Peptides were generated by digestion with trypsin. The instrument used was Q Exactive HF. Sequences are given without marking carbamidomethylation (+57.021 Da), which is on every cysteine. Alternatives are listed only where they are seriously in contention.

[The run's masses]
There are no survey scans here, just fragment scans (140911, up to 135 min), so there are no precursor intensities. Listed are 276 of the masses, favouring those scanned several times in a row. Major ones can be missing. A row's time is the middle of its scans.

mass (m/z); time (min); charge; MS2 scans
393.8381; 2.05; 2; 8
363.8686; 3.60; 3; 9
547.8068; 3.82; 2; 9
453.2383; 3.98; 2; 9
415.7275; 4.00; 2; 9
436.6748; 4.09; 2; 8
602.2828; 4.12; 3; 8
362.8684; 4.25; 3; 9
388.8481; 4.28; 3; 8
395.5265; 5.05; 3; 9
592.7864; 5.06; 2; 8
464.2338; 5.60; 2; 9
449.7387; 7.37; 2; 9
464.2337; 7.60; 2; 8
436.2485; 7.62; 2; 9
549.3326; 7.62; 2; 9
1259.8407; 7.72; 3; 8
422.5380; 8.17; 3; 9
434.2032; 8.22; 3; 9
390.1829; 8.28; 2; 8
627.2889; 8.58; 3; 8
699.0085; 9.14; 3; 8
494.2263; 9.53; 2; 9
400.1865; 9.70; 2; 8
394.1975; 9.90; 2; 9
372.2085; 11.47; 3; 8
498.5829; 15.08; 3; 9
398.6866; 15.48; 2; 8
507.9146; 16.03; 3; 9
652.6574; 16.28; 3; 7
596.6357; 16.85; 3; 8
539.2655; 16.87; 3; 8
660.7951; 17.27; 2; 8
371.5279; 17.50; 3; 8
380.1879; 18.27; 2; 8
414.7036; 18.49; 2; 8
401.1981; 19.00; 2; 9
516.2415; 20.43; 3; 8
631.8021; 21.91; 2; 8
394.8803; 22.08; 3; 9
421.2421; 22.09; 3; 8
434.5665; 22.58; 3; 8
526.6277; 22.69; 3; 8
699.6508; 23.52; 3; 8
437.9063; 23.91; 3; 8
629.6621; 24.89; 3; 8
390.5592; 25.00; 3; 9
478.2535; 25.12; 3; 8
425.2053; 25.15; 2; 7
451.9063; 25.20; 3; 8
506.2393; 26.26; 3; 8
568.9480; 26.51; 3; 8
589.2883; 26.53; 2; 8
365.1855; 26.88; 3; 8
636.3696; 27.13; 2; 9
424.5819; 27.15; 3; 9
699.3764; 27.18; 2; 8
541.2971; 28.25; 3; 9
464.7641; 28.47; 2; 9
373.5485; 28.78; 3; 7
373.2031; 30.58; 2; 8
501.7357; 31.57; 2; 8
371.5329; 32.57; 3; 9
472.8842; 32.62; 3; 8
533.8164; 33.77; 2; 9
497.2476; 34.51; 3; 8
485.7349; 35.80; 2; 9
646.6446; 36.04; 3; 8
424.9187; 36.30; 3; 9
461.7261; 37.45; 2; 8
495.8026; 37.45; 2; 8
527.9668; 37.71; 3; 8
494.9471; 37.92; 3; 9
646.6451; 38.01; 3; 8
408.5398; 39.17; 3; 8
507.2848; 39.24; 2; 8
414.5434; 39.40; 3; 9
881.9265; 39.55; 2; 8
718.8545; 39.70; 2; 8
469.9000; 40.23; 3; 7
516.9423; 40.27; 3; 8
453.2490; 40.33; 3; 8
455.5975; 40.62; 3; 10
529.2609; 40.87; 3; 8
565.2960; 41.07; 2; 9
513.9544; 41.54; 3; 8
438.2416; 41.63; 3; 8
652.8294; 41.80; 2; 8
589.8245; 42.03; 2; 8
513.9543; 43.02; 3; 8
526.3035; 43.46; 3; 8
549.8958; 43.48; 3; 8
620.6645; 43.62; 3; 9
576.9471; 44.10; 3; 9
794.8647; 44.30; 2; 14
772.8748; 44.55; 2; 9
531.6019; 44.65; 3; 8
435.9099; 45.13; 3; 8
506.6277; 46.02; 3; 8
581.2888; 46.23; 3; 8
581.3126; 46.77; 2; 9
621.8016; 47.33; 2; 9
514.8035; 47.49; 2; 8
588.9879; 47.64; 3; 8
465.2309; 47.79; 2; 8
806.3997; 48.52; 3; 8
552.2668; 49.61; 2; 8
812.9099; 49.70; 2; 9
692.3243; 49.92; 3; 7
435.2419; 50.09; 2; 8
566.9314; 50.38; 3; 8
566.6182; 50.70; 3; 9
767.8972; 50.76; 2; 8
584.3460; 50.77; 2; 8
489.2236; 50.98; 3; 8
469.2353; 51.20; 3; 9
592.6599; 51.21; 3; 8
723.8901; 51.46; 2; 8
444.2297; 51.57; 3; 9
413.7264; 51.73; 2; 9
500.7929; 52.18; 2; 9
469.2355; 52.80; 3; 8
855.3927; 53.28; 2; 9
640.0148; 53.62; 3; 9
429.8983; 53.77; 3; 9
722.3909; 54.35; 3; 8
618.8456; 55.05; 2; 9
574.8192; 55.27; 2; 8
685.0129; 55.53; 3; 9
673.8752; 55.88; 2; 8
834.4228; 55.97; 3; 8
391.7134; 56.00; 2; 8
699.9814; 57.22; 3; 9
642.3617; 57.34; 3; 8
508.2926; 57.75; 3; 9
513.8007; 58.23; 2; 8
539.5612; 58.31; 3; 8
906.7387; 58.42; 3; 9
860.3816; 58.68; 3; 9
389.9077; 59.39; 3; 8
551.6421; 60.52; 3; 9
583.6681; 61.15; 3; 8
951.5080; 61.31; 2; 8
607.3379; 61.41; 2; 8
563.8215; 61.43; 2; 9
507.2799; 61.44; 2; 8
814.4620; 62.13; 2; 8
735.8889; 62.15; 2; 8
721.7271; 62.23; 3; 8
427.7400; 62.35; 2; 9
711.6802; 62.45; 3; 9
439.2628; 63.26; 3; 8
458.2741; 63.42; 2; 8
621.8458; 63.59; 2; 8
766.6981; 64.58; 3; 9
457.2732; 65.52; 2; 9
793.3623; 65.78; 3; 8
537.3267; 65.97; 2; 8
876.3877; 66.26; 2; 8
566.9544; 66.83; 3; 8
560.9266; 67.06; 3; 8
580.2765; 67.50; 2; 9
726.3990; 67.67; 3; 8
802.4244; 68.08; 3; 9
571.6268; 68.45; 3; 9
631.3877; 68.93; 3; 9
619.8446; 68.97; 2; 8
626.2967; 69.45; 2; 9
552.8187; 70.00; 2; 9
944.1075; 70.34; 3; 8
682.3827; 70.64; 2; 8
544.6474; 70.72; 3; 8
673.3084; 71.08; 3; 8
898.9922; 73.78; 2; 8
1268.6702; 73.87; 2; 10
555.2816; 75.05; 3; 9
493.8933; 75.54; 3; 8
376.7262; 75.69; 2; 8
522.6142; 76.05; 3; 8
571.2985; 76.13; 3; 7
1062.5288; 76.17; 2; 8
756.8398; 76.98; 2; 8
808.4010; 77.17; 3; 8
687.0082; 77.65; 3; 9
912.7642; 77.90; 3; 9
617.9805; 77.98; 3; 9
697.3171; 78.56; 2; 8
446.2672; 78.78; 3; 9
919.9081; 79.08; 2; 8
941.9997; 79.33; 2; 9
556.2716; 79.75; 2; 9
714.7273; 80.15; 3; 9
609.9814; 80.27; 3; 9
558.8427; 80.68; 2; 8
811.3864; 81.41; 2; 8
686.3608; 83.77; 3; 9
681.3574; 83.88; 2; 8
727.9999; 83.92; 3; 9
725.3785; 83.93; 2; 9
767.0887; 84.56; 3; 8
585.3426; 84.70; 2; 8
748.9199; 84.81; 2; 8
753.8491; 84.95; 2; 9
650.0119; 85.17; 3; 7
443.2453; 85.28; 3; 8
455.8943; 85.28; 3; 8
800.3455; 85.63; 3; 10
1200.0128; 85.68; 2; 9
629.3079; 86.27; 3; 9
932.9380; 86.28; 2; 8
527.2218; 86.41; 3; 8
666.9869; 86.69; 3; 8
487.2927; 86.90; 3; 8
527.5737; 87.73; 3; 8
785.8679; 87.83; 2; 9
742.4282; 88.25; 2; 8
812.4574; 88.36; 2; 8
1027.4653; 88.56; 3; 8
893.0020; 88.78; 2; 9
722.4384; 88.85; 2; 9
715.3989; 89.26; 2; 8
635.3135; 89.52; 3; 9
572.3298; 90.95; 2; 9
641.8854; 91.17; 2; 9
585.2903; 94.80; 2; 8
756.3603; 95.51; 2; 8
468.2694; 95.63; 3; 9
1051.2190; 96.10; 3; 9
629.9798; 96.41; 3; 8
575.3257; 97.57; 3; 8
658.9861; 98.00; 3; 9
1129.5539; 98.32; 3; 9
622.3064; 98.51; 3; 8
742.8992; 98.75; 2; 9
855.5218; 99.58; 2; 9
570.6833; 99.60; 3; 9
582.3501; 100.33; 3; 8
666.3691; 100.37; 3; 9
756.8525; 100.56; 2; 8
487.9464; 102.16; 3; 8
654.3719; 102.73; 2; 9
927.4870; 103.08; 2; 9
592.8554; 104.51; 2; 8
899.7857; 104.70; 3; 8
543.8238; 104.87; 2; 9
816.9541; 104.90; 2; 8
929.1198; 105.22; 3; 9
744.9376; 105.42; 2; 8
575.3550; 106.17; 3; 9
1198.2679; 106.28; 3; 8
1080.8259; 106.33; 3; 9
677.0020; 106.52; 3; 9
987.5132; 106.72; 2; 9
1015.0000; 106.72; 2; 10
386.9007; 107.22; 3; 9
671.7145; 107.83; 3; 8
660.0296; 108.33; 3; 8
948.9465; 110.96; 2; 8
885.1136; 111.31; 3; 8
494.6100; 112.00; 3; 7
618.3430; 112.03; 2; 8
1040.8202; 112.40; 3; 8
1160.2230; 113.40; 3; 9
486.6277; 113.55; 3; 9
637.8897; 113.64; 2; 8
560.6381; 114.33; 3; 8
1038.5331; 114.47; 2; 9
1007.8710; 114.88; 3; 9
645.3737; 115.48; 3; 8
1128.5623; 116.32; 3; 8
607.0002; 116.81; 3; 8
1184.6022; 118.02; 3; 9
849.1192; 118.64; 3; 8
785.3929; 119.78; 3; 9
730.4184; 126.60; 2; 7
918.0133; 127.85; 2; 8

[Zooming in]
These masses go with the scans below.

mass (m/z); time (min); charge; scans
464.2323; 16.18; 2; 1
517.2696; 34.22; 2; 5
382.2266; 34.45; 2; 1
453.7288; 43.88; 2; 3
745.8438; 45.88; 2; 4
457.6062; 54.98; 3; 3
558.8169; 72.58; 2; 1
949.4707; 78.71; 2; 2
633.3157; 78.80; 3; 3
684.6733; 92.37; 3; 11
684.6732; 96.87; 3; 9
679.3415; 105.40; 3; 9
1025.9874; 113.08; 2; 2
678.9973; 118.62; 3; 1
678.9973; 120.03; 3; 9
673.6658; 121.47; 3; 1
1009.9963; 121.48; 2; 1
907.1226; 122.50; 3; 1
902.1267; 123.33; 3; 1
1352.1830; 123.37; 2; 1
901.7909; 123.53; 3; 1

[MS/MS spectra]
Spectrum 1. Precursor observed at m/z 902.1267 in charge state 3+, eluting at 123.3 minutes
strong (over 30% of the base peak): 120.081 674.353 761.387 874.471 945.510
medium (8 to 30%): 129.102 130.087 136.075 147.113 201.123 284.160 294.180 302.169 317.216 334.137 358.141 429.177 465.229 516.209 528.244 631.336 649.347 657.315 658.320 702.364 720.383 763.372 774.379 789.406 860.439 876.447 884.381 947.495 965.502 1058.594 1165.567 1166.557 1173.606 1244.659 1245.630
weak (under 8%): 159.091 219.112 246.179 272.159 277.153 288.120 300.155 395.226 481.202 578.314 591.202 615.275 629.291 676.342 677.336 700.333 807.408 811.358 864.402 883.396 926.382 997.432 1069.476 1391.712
Possible identities:
* TSLYLAASASAEFFADIALSPMEAVK isolated at M+1: 0.99
Annotated peaks:
147.113: y1
246.179: y2
317.216: y3
674.353: y6
761.387: y7
874.471: y8
945.510: y9
1058.594: y10
1173.606: y11
1244.659: y12
1391.712: y13
302.169: b3
465.229: b4
578.314: b5
649.347: b6
720.383: b7
807.408: b8
965.502: b10
1165.567: b12
129.102: y1-18
130.087: y1-17
657.315: y6-17
284.160: b3-18
631.336: b6-18
702.364: b7-18
789.406: b8-18
860.439: b9-18
947.495: b10-18
201.123: internal SL
219.112: internal FA
272.159: internal ALS
277.153: internal LY
288.120: internal SAE
300.155: internal ADI
334.137: internal FAD
358.141: internal PME
429.177: internal PMEA
481.202: internal FFAD
528.244: internal PMEAV
120.081: imm(F)
136.075: imm(Y)
658.320: y6-17 M+1

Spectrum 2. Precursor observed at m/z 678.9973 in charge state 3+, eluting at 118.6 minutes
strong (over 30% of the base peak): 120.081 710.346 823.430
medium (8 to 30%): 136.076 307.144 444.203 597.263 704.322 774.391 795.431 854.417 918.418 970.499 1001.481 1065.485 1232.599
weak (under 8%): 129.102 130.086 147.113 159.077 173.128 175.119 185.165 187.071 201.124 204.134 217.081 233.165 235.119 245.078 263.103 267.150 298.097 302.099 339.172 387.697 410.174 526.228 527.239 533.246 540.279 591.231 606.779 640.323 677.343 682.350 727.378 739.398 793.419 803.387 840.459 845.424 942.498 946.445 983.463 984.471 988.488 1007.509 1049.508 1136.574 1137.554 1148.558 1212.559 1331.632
Possible identities:
* [-17.0265]-QREEALIFLDVFM[+15.9949]HCK: 0.60
* [-17.0265]-QREEALILFDVFM[+15.9949]HCK: 0.15
* something else: 0.25
The order of two neighbouring residues is in doubt.
Annotated peaks, taking the likeliest candidate:
147.113: y1
307.144: y2
444.203: y3
1065.485: y8
533.246: y8(2+)
1212.559: y9
606.779: y9(2+)
526.228: b4
597.263: b5
710.346: b6
823.430: b7
970.499: b8
129.102: y1-18
130.086: y1-17
527.239: y4-64
1001.481: y8-64
1148.558: y9-64
682.350: a6
795.431: a7
942.498: a8
298.097: internal HC
120.081: imm(F)

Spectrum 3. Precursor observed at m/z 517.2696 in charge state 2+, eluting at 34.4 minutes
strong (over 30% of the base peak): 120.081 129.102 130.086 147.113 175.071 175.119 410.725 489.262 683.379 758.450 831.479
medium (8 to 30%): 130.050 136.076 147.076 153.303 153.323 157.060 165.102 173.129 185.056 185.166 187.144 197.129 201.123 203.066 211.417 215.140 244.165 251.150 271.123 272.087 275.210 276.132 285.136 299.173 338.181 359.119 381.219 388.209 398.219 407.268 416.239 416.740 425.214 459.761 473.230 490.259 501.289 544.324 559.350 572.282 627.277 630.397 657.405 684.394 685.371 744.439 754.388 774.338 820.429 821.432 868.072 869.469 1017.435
Possible identities:
* DSSSLHFIK: 0.99
Annotated peaks:
147.113: y1
407.268: y3
544.324: y4
657.405: y5
744.439: y6
831.479: y7
416.239: y7(2+)
459.761: y8(2+)
203.066: b2
627.277: b6
774.338: b7
129.102: y1-18
130.086: y1-17
185.056: b2-18
272.087: b3-18
359.119: b4-18
175.071: a2
338.181: internal SLH
398.219: internal LHF
425.214: internal SSLH
120.081: imm(F)

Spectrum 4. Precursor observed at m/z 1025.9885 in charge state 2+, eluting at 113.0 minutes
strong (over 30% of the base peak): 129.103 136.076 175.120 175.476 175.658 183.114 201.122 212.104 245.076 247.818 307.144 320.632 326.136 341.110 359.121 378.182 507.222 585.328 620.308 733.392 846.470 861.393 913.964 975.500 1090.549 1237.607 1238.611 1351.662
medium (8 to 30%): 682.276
Possible identities:
* EVDENLNFDEIILEACK: 0.99
Annotated peaks:
307.144: y2
378.182: y3
507.222: y4
620.308: y5
733.392: y6
846.470: y7
975.500: y8
1090.549: y9
1237.607: y10
1351.662: y11
129.103: y1-18
326.136: b3-18
201.122: a2
245.076: internal DE
341.110: internal DEN-18
359.121: internal DEN
1238.611: y10 M+1

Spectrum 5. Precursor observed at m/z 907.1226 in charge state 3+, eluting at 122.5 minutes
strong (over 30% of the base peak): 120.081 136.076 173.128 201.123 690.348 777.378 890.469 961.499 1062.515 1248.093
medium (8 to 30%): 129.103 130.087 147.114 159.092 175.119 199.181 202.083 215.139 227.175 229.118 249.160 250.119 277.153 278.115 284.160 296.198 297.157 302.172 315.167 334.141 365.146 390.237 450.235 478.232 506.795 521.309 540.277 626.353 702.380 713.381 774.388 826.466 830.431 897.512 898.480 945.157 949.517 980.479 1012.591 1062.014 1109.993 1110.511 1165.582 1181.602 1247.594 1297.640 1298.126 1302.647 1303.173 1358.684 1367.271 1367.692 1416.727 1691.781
Possible identities:
* TSLYLAASASAEFFADIALSPM[+15.9949]EAVK: 0.90
Annotated peaks:
147.114: y1
297.157: y5(2+)
690.348: y6
777.378: y7
890.469: y8
961.499: y9
302.172: b3
1165.582: b12
129.103: y1-18
130.087: y1-17
626.353: y6-64
713.381: y7-64
826.466: y8-64
897.512: y9-64
1062.515: y21-18(2+)
284.160: b3-18
702.380: b7-18
334.141: internal FAD
390.237: internal LYL
120.081: imm(F)
136.076: imm(Y)

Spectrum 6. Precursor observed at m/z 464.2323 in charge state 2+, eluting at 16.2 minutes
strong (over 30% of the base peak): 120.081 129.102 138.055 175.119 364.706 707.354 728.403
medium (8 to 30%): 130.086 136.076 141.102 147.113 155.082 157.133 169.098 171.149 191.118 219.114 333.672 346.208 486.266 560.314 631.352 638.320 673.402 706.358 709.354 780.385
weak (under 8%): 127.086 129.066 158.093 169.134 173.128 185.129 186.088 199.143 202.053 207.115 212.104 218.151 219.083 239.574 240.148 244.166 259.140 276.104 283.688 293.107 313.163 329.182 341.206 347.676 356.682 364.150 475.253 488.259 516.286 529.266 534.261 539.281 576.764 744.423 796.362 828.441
Possible identities:
* FAAYEQAK: 0.99
Annotated peaks:
147.113: y1
218.151: y2
346.208: y3
475.253: y4
638.320: y5
709.354: y6
780.385: y7
219.114: b2
129.102: y1-18
130.086: y1-17
329.182: y3-17
191.118: a2
364.150: internal AYE
120.081: imm(F)
136.076: imm(Y)

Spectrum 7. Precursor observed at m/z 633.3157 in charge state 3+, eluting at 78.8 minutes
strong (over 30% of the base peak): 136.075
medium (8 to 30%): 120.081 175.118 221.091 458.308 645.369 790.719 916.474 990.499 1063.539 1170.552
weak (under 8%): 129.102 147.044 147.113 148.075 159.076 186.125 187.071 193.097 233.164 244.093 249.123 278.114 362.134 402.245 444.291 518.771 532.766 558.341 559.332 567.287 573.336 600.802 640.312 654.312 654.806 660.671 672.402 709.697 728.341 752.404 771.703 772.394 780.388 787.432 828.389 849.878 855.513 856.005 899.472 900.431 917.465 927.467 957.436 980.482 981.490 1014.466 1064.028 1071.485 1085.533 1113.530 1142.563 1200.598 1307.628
Possible identities:
* FLTNELAEDGYSGVQVR: 0.90
Annotated peaks:
175.118: y1
402.245: y3
558.341: y5
645.369: y6
980.482: y9
772.394: b7-17
900.431: b8-18
233.164: a2
120.081: imm(F)
136.075: imm(Y)
981.490: y9 M+1

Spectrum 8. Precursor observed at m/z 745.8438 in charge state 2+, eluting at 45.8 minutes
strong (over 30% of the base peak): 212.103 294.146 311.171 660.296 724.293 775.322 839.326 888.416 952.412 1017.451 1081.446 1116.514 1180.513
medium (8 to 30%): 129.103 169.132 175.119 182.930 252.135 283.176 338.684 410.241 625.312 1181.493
Possible identities:
* NPVVELDGDEM[+15.9949]TR: 0.99
Annotated peaks:
175.119: y1
724.293: y6
839.326: y7
952.412: y8
1081.446: y9
1180.513: y10
212.103: b2
311.171: b3
410.241: b4
660.296: y6-64
775.322: y7-64
1017.451: y9-64
1116.514: y10-64
294.146: b3-17
283.176: a3

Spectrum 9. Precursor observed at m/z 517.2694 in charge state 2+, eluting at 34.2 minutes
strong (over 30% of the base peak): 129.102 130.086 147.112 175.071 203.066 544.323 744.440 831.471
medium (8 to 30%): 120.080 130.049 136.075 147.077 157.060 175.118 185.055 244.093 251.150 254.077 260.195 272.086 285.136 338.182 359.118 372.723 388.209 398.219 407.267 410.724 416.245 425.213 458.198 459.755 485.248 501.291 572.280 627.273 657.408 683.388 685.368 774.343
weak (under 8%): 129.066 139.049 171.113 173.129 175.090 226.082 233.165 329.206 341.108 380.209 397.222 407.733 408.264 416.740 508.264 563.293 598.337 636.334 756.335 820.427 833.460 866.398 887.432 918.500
Same precursor as scan 3 and at about the same time. Recurring here: scan 3's b7, y1, y3, y4, y5, y6, y7 and y8(2+).
Possible identities:
* DSSSLHFIK: 0.99
Annotated peaks:
147.112: y1
260.195: y2
407.267: y3
544.323: y4
657.408: y5
329.206: y5(2+)
744.440: y6
372.723: y6(2+)
831.471: y7
918.500: y8
459.755: y8(2+)
203.066: b2
627.273: b6
774.343: b7
887.432: b8
129.102: y1-18
130.086: y1-17
185.055: b2-18
272.086: b3-18
359.118: b4-18
756.335: b7-18
175.071: a2
508.264: parent-18(2+)
251.150: internal LH
285.136: internal HF
338.182: internal SLH
398.219: internal LHF
425.213: internal SSLH
485.248: internal SLHF
120.080: imm(F)

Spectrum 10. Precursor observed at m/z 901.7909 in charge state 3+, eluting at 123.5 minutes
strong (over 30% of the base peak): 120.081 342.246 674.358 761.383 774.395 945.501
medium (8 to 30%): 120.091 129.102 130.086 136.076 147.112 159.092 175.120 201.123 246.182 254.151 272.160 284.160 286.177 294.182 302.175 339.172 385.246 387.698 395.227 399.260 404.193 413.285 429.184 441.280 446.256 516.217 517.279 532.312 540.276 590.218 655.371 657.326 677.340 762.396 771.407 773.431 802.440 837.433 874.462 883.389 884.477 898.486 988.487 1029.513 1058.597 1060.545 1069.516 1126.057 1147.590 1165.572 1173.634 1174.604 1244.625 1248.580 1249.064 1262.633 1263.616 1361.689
Compared with scan 5, this peptide measures about 16.00 Da lighter. Recurring here: that scan's b3, b12 and y1. Moved by the same mass: scan 5's y6 to 674.358, y7 to 761.383, y8 to 874.462, y9 to 945.501.
Possible identities:
* TSLYLAASASAEFFADIALSPMEAVK: 0.90
Annotated peaks:
147.112: y1
246.182: y2
446.256: y4
674.358: y6
761.383: y7
874.462: y8
945.501: y9
1058.597: y10
1173.634: y11
302.175: b3
1165.572: b12
129.102: y1-18
130.086: y1-17
657.326: y6-17
284.160: b3-18
254.151: internal ALS-18
272.160: internal ALS
385.246: internal IALS
120.081: imm(F)
136.076: imm(Y)

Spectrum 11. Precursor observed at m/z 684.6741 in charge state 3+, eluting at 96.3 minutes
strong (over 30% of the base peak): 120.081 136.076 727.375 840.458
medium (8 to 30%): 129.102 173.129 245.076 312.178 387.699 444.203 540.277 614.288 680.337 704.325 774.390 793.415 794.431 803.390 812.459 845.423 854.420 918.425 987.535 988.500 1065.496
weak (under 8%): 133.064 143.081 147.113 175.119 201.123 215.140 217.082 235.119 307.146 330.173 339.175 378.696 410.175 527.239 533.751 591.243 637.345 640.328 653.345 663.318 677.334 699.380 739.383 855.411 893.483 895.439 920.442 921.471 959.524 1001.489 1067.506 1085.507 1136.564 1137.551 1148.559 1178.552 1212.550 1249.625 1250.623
Possible identities:
* QREEALILFDVFM[+15.9949]HCK: 0.85
* something else: 0.15
Annotated peaks:
147.113: y1
307.146: y2
444.203: y3
591.243: y4
1212.550: y9
663.318: y10(2+)
614.288: b5
727.375: b6
840.458: b7
129.102: y1-18
527.239: y4-64
1148.559: y9-64
699.380: a6
812.459: a7
120.081: imm(F)

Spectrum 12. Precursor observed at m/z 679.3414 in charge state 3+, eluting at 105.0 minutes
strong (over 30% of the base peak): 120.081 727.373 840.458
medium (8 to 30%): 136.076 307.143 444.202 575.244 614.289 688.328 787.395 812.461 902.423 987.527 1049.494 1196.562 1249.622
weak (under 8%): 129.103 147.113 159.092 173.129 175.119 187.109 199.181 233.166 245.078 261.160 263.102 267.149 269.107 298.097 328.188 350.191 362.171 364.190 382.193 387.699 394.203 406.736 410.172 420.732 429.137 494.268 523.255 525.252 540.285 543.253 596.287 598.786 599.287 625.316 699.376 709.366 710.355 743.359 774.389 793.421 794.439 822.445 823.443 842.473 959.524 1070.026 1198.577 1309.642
Possible identities:
* QREEALIFLDVFMHCK: 0.70
* something else: 0.30
Annotated peaks:
147.113: y1
307.143: y2
444.202: y3
575.244: y4
1049.494: y8
525.252: y8(2+)
1196.562: y9
598.786: y9(2+)
1309.642: y10
543.253: b4
614.289: b5
727.373: b6
364.190: b6(2+)
840.458: b7
420.732: b7(2+)
987.527: b8
494.268: b8(2+)
129.103: y1-18
709.366: b6-18
822.445: b7-18
699.376: a6
812.461: a7
233.166: internal IF-28
261.160: internal IF
269.107: internal MH
298.097: internal HC
328.188: internal LDV
362.171: internal DVF
429.137: internal MHC
120.081: imm(F)
599.287: y9(2+) M+1

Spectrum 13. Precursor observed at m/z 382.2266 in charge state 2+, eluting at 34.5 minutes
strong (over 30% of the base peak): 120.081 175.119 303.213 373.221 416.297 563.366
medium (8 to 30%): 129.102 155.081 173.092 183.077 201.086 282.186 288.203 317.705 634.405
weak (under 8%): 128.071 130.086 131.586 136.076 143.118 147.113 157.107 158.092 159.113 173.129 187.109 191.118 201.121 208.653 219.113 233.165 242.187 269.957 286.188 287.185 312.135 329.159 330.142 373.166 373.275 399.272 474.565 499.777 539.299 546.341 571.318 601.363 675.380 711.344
Possible identities: unknown

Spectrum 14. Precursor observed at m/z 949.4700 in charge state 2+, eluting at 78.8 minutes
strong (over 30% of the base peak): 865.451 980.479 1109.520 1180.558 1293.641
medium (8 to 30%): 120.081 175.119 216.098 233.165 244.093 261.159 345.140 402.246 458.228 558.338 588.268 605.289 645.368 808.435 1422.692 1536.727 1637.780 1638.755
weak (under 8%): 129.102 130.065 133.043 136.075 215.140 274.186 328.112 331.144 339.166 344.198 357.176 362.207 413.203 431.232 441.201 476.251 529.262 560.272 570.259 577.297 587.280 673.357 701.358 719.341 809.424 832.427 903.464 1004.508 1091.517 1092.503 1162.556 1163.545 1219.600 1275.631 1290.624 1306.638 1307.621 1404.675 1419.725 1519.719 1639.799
Same neutral mass as scan 7, at another charge and at about the same time. Recurring here: that scan's y1, y3, y5, y6 and y9.
Possible identities:
* FLTNELAEDGYSGVQVR: 0.99
Annotated peaks:
175.119: y1
274.186: y2
402.246: y3
558.338: y5
645.368: y6
808.435: y7
865.451: y8
980.479: y9
1109.520: y10
1180.558: y11
1293.641: y12
1422.692: y13
1536.727: y14
1637.780: y15
261.159: b2
362.207: b3
476.251: b4
605.289: b5
1091.517: y10-18
1092.503: y10-17
1162.556: y11-18
1275.631: y12-18
1404.675: y13-18
344.198: b3-18
587.280: b5-18
588.268: b5-17
233.165: a2
577.297: a5
215.140: internal LT
216.098: internal TN
244.093: internal NE
339.166: internal NEL-18
345.140: internal TNE
357.176: internal NEL
120.081: imm(F)
136.075: imm(Y)

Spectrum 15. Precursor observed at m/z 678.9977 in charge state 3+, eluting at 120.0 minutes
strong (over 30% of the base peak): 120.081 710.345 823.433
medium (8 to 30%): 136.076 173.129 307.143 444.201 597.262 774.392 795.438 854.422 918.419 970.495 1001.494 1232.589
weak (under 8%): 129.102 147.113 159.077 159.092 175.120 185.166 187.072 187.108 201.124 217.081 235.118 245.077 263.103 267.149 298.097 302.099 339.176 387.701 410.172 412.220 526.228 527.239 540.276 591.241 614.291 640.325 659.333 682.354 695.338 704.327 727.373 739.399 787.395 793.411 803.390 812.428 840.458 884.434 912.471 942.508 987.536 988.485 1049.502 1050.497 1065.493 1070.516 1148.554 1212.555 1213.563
Compared with scan 11, the neutral mass is about 17.03 Da lighter. Recurring here: scan 11's y1, y2, y3, y4 and y9. Shifted by that mass: that scan's b5 to 597.262, b6 to 710.345, b7 to 823.433.
Possible identities:
* [-17.0265]-QREEALILFDVFM[+15.9949]HCK: 0.90
* [-17.0265]-QREEALIFLDVFM[+15.9949]HCK: 0.05
The order of two neighbouring residues is in doubt.
Annotated peaks, taking the likeliest candidate:
147.113: y1
307.143: y2
444.201: y3
591.241: y4
1212.555: y9
884.434: y14(2+)
526.228: b4
597.262: b5
710.345: b6
823.433: b7
412.220: b7(2+)
129.102: y1-18
527.239: y4-64
1148.554: y9-64
787.395: b13-18(2+)
682.354: a6
795.438: a7
263.103: internal FD
298.097: internal HC
120.081: imm(F)
1213.563: y9 M+1

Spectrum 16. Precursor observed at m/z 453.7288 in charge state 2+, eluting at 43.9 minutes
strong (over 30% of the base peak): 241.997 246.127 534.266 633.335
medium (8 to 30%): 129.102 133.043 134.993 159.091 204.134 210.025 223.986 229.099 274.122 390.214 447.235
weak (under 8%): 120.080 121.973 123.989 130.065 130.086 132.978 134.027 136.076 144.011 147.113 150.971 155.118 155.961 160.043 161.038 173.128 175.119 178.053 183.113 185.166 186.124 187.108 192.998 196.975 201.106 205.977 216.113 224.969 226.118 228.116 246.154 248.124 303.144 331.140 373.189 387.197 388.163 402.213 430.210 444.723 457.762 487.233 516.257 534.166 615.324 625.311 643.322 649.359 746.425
Possible identities:
* CIVSGWGK: 0.50
* CLVSGWGK: 0.50
These differ only by I and L, which have the same mass.
Annotated peaks, taking the likeliest candidate:
147.113: y1
204.134: y2
390.214: y3
447.235: y4
534.266: y5
633.335: y6
746.425: y7
274.122: b2
373.189: b3
129.102: y1-18
130.086: y1-17
186.124: y2-18
187.108: y2-17
430.210: y4-17
516.257: y5-18
615.324: y6-18
133.043: a1
246.127: a2
444.723: parent-18(2+)
331.140: internal SGW
388.163: internal SGWG
159.091: imm(W)

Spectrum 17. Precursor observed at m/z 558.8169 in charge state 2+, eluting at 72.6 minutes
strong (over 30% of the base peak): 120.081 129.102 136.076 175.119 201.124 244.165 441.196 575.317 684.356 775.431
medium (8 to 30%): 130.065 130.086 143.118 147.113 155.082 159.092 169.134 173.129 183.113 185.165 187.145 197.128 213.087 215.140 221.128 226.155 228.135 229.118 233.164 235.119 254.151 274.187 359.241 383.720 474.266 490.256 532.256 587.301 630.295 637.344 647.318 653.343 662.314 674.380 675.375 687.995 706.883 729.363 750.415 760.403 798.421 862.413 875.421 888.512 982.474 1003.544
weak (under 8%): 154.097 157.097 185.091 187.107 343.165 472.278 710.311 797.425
Possible identities:
* IDITVTDALR: 0.99
Annotated peaks:
175.119: y1
359.241: y3
474.266: y4
575.317: y5
674.380: y6
775.431: y7
888.512: y8
1003.544: y9
229.118: b2
201.124: a2

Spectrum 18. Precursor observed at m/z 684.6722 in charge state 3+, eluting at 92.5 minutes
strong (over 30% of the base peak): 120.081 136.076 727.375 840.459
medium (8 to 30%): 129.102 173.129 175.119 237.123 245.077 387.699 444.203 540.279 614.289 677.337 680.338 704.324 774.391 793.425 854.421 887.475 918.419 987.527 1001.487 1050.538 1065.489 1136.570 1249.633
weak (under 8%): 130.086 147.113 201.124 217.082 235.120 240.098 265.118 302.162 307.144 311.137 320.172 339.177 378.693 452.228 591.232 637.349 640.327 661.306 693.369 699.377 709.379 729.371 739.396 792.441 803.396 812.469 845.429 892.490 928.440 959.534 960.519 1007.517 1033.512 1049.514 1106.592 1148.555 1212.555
The same precursor as scan 11, but 4 min earlier. Recurring here: that scan's b5, b6, b7, y1, y2, y3 and y9.
Possible identities:
* QREEALILFDVFM[+15.9949]HCK: 0.80
* QREEALIFLDVFM[+15.9949]HCK: 0.10
The order of two neighbouring residues is in doubt.
Annotated peaks, taking the likeliest candidate:
147.113: y1
307.144: y2
444.203: y3
1212.555: y9
614.289: b5
727.375: b6
840.459: b7
129.102: y1-18
130.086: y1-17
1148.555: y9-64
699.377: a6
812.469: a7
120.081: imm(F)

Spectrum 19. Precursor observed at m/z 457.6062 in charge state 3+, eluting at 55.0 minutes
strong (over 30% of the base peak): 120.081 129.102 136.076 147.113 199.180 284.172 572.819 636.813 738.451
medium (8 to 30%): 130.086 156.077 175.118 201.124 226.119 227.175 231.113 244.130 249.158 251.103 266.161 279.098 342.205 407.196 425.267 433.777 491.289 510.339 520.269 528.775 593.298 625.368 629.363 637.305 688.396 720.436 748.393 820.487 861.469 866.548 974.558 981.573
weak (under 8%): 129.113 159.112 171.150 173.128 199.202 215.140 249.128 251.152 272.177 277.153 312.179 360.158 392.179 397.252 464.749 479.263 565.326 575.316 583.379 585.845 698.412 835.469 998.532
Possible identities:
* ILYDKLDLIHK: 0.99
Annotated peaks:
147.113: y1
284.172: y2
397.252: y3
510.339: y4
625.368: y5
738.451: y6
866.548: y7
433.777: y7(2+)
981.573: y8
491.289: y8(2+)
572.819: y9(2+)
629.363: y10(2+)
227.175: b2
861.469: b7
974.558: b8
129.102: y1-18
130.086: y1-17
266.161: y2-18
720.436: y6-18
425.267: y7-17(2+)
479.263: b8-17(2+)
199.180: a2
244.130: internal DK
249.158: internal LY-28
251.103: internal YD-28
251.152: internal IH
277.153: internal LY
279.098: internal YD
342.205: internal LDL
392.179: internal LYD
136.076: imm(Y)

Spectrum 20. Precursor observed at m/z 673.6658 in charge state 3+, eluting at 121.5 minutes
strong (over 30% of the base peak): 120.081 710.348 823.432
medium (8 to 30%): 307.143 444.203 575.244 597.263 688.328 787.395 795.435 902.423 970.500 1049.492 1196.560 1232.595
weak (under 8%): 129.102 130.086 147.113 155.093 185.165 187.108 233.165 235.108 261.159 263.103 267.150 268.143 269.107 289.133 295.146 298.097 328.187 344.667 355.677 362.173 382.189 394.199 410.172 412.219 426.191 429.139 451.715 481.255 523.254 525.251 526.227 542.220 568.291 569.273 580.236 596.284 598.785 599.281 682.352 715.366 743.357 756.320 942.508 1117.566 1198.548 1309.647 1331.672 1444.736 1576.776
Possible identities:
* [-17.0265]-QREEALIFLDVFMHCK: 0.45
* [-17.0265]-QREEALILFDVFMHCK: 0.30
* something else: 0.25
The order of two neighbouring residues is in doubt.
Annotated peaks, taking the likeliest candidate:
147.113: y1
307.143: y2
444.203: y3
575.244: y4
1049.492: y8
525.251: y8(2+)
1196.560: y9
598.785: y9(2+)
1309.647: y10
268.143: b2
526.227: b4
597.263: b5
710.348: b6
355.677: b6(2+)
823.432: b7
412.219: b7(2+)
970.500: b8
1444.736: b12
129.102: y1-18
130.086: y1-17
289.133: y2-18
426.191: y3-18
580.236: b5-17
682.352: a6
795.435: a7
942.508: a8
233.165: internal IF-28
261.159: internal IF
269.107: internal MH
298.097: internal HC
328.187: internal LDV
362.173: internal DVF
429.139: internal MHC
120.081: imm(F)
599.281: y9(2+) M+1

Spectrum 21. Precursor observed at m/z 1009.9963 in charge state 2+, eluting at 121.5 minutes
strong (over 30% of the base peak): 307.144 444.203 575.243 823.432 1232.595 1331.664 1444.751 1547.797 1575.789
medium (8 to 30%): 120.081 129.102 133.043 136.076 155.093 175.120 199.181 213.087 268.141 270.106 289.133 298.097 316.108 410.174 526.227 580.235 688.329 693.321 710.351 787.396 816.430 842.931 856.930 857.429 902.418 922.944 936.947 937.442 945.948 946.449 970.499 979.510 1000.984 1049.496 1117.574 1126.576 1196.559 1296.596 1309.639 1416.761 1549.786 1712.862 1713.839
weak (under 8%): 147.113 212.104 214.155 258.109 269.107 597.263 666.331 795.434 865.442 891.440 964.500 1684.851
Relative to scan 15, the neutral mass is about 15.99 Da lighter. Recurring here: that scan's b4, b5, b6, b7, y1, y2 and y3. Moved by the same mass: that scan's y4 to 575.243, y9 to 1196.559.
Possible identities:
* [-17.0265]-QREEALILFDVFMHCK: 0.85
* [-17.0265]-QREEALIFLDVFMHCK: 0.15
The order of two neighbouring residues is in doubt.
Annotated peaks, taking the likeliest candidate:
147.113: y1
307.144: y2
444.203: y3
575.243: y4
1196.559: y9
1309.639: y10
268.141: b2
526.227: b4
597.263: b5
710.351: b6
823.432: b7
1444.751: b12
1575.789: b13
1712.862: b14
856.930: b14(2+)
936.947: b15(2+)
129.102: y1-18
289.133: y2-18
580.235: b5-17
693.321: b6-17
795.434: a7
1416.761: a12
1547.797: a13
1684.851: a14
1000.984: parent-18(2+)
269.107: internal MH
298.097: internal HC
120.081: imm(F)
133.043: imm(C(cam))
857.429: b14(2+) M+1
937.442: b15(2+) M+1

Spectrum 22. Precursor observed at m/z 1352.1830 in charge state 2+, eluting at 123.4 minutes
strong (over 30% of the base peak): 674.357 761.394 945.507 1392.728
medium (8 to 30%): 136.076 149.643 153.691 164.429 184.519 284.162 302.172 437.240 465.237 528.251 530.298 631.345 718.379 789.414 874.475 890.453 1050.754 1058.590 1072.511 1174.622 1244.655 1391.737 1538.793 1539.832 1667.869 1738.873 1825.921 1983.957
The same neutral mass as scan 10, at another charge and at about the same time. Recurring here: that scan's b3, y6, y7, y8, y9 and y10.
Possible identities:
* TSLYLAASASAEFFADIALSPMEAVK: 0.99
Annotated peaks:
674.357: y6
761.394: y7
874.475: y8
945.507: y9
1058.590: y10
1244.655: y12
1391.737: y13
1538.793: y14
1738.873: y16
1825.921: y17
1983.957: y19
302.172: b3
465.237: b4
284.162: b3-18
631.345: b6-18
789.414: b8-18
437.240: a4
528.251: internal PMEAV
136.076: imm(Y)
1392.728: y13 M+1

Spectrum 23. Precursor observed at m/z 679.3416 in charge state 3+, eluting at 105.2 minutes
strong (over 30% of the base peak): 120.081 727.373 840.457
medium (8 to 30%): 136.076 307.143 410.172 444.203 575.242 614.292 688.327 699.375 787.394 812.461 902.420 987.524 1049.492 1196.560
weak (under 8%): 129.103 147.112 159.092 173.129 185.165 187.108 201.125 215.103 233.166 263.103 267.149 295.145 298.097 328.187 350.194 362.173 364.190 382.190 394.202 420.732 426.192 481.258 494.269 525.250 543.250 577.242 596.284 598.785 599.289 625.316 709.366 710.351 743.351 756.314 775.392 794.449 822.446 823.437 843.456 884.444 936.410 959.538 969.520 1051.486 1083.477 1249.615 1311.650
Against scan 11, this peptide measures about 16.00 Da lighter. Recurring here: scan 11's b5, b6, b7, y1, y2 and y3. Shifted by that mass: that scan's y4 to 575.242, y9 to 1196.560.
Possible identities:
* QREEALILFDVFMHCK: 0.99
Annotated peaks:
147.112: y1
307.143: y2
444.203: y3
575.242: y4
936.410: y7
1083.477: y8
1196.560: y9
598.785: y9(2+)
543.250: b4
614.292: b5
727.373: b6
364.190: b6(2+)
840.457: b7
420.732: b7(2+)
129.103: y1-18
426.192: y3-18
596.284: b5-18
709.366: b6-18
710.351: b6-17
822.446: b7-18
823.437: b7-17
699.375: a6
812.461: a7
187.108: internal DV-28
215.103: internal DV
263.103: internal FD
298.097: internal HC
362.173: internal FDV
120.081: imm(F)
599.289: y9(2+) M+1

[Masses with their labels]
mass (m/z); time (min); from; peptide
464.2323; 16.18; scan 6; FAAYEQAK
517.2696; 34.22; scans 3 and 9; DSSSLHFIK
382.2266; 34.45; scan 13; no label
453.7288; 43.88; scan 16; CIVSGWGK (I or L uncertain)
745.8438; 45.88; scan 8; NPVVELDGDEM[+15.9949]TR
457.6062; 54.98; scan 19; ILYDKLDLIHK
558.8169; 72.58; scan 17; IDITVTDALR
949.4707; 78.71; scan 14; FLTNELAEDGYSGVQVR
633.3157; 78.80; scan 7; FLTNELAEDGYSGVQVR
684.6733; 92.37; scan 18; QREEALILFDVFM[+15.9949]HCK (uncertain)
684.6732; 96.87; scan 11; QREEALILFDVFM[+15.9949]HCK
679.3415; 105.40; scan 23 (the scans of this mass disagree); QREEALILFDVFMHCK
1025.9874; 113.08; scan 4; EVDENLNFDEIILEACK
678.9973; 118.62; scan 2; [-17.0265]-QREEALIFLDVFM[+15.9949]HCK (uncertain)
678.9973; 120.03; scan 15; [-17.0265]-QREEALILFDVFM[+15.9949]HCK
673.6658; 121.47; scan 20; [-17.0265]-QREEALIFLDVFMHCK (only a guess)
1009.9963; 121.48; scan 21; [-17.0265]-QREEALILFDVFMHCK
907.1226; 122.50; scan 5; TSLYLAASASAEFFADIALSPM[+15.9949]EAVK
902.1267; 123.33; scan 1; TSLYLAASASAEFFADIALSPMEAVK isolated at M+1
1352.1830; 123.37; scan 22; TSLYLAASASAEFFADIALSPMEAVK
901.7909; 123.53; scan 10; TSLYLAASASAEFFADIALSPMEAVK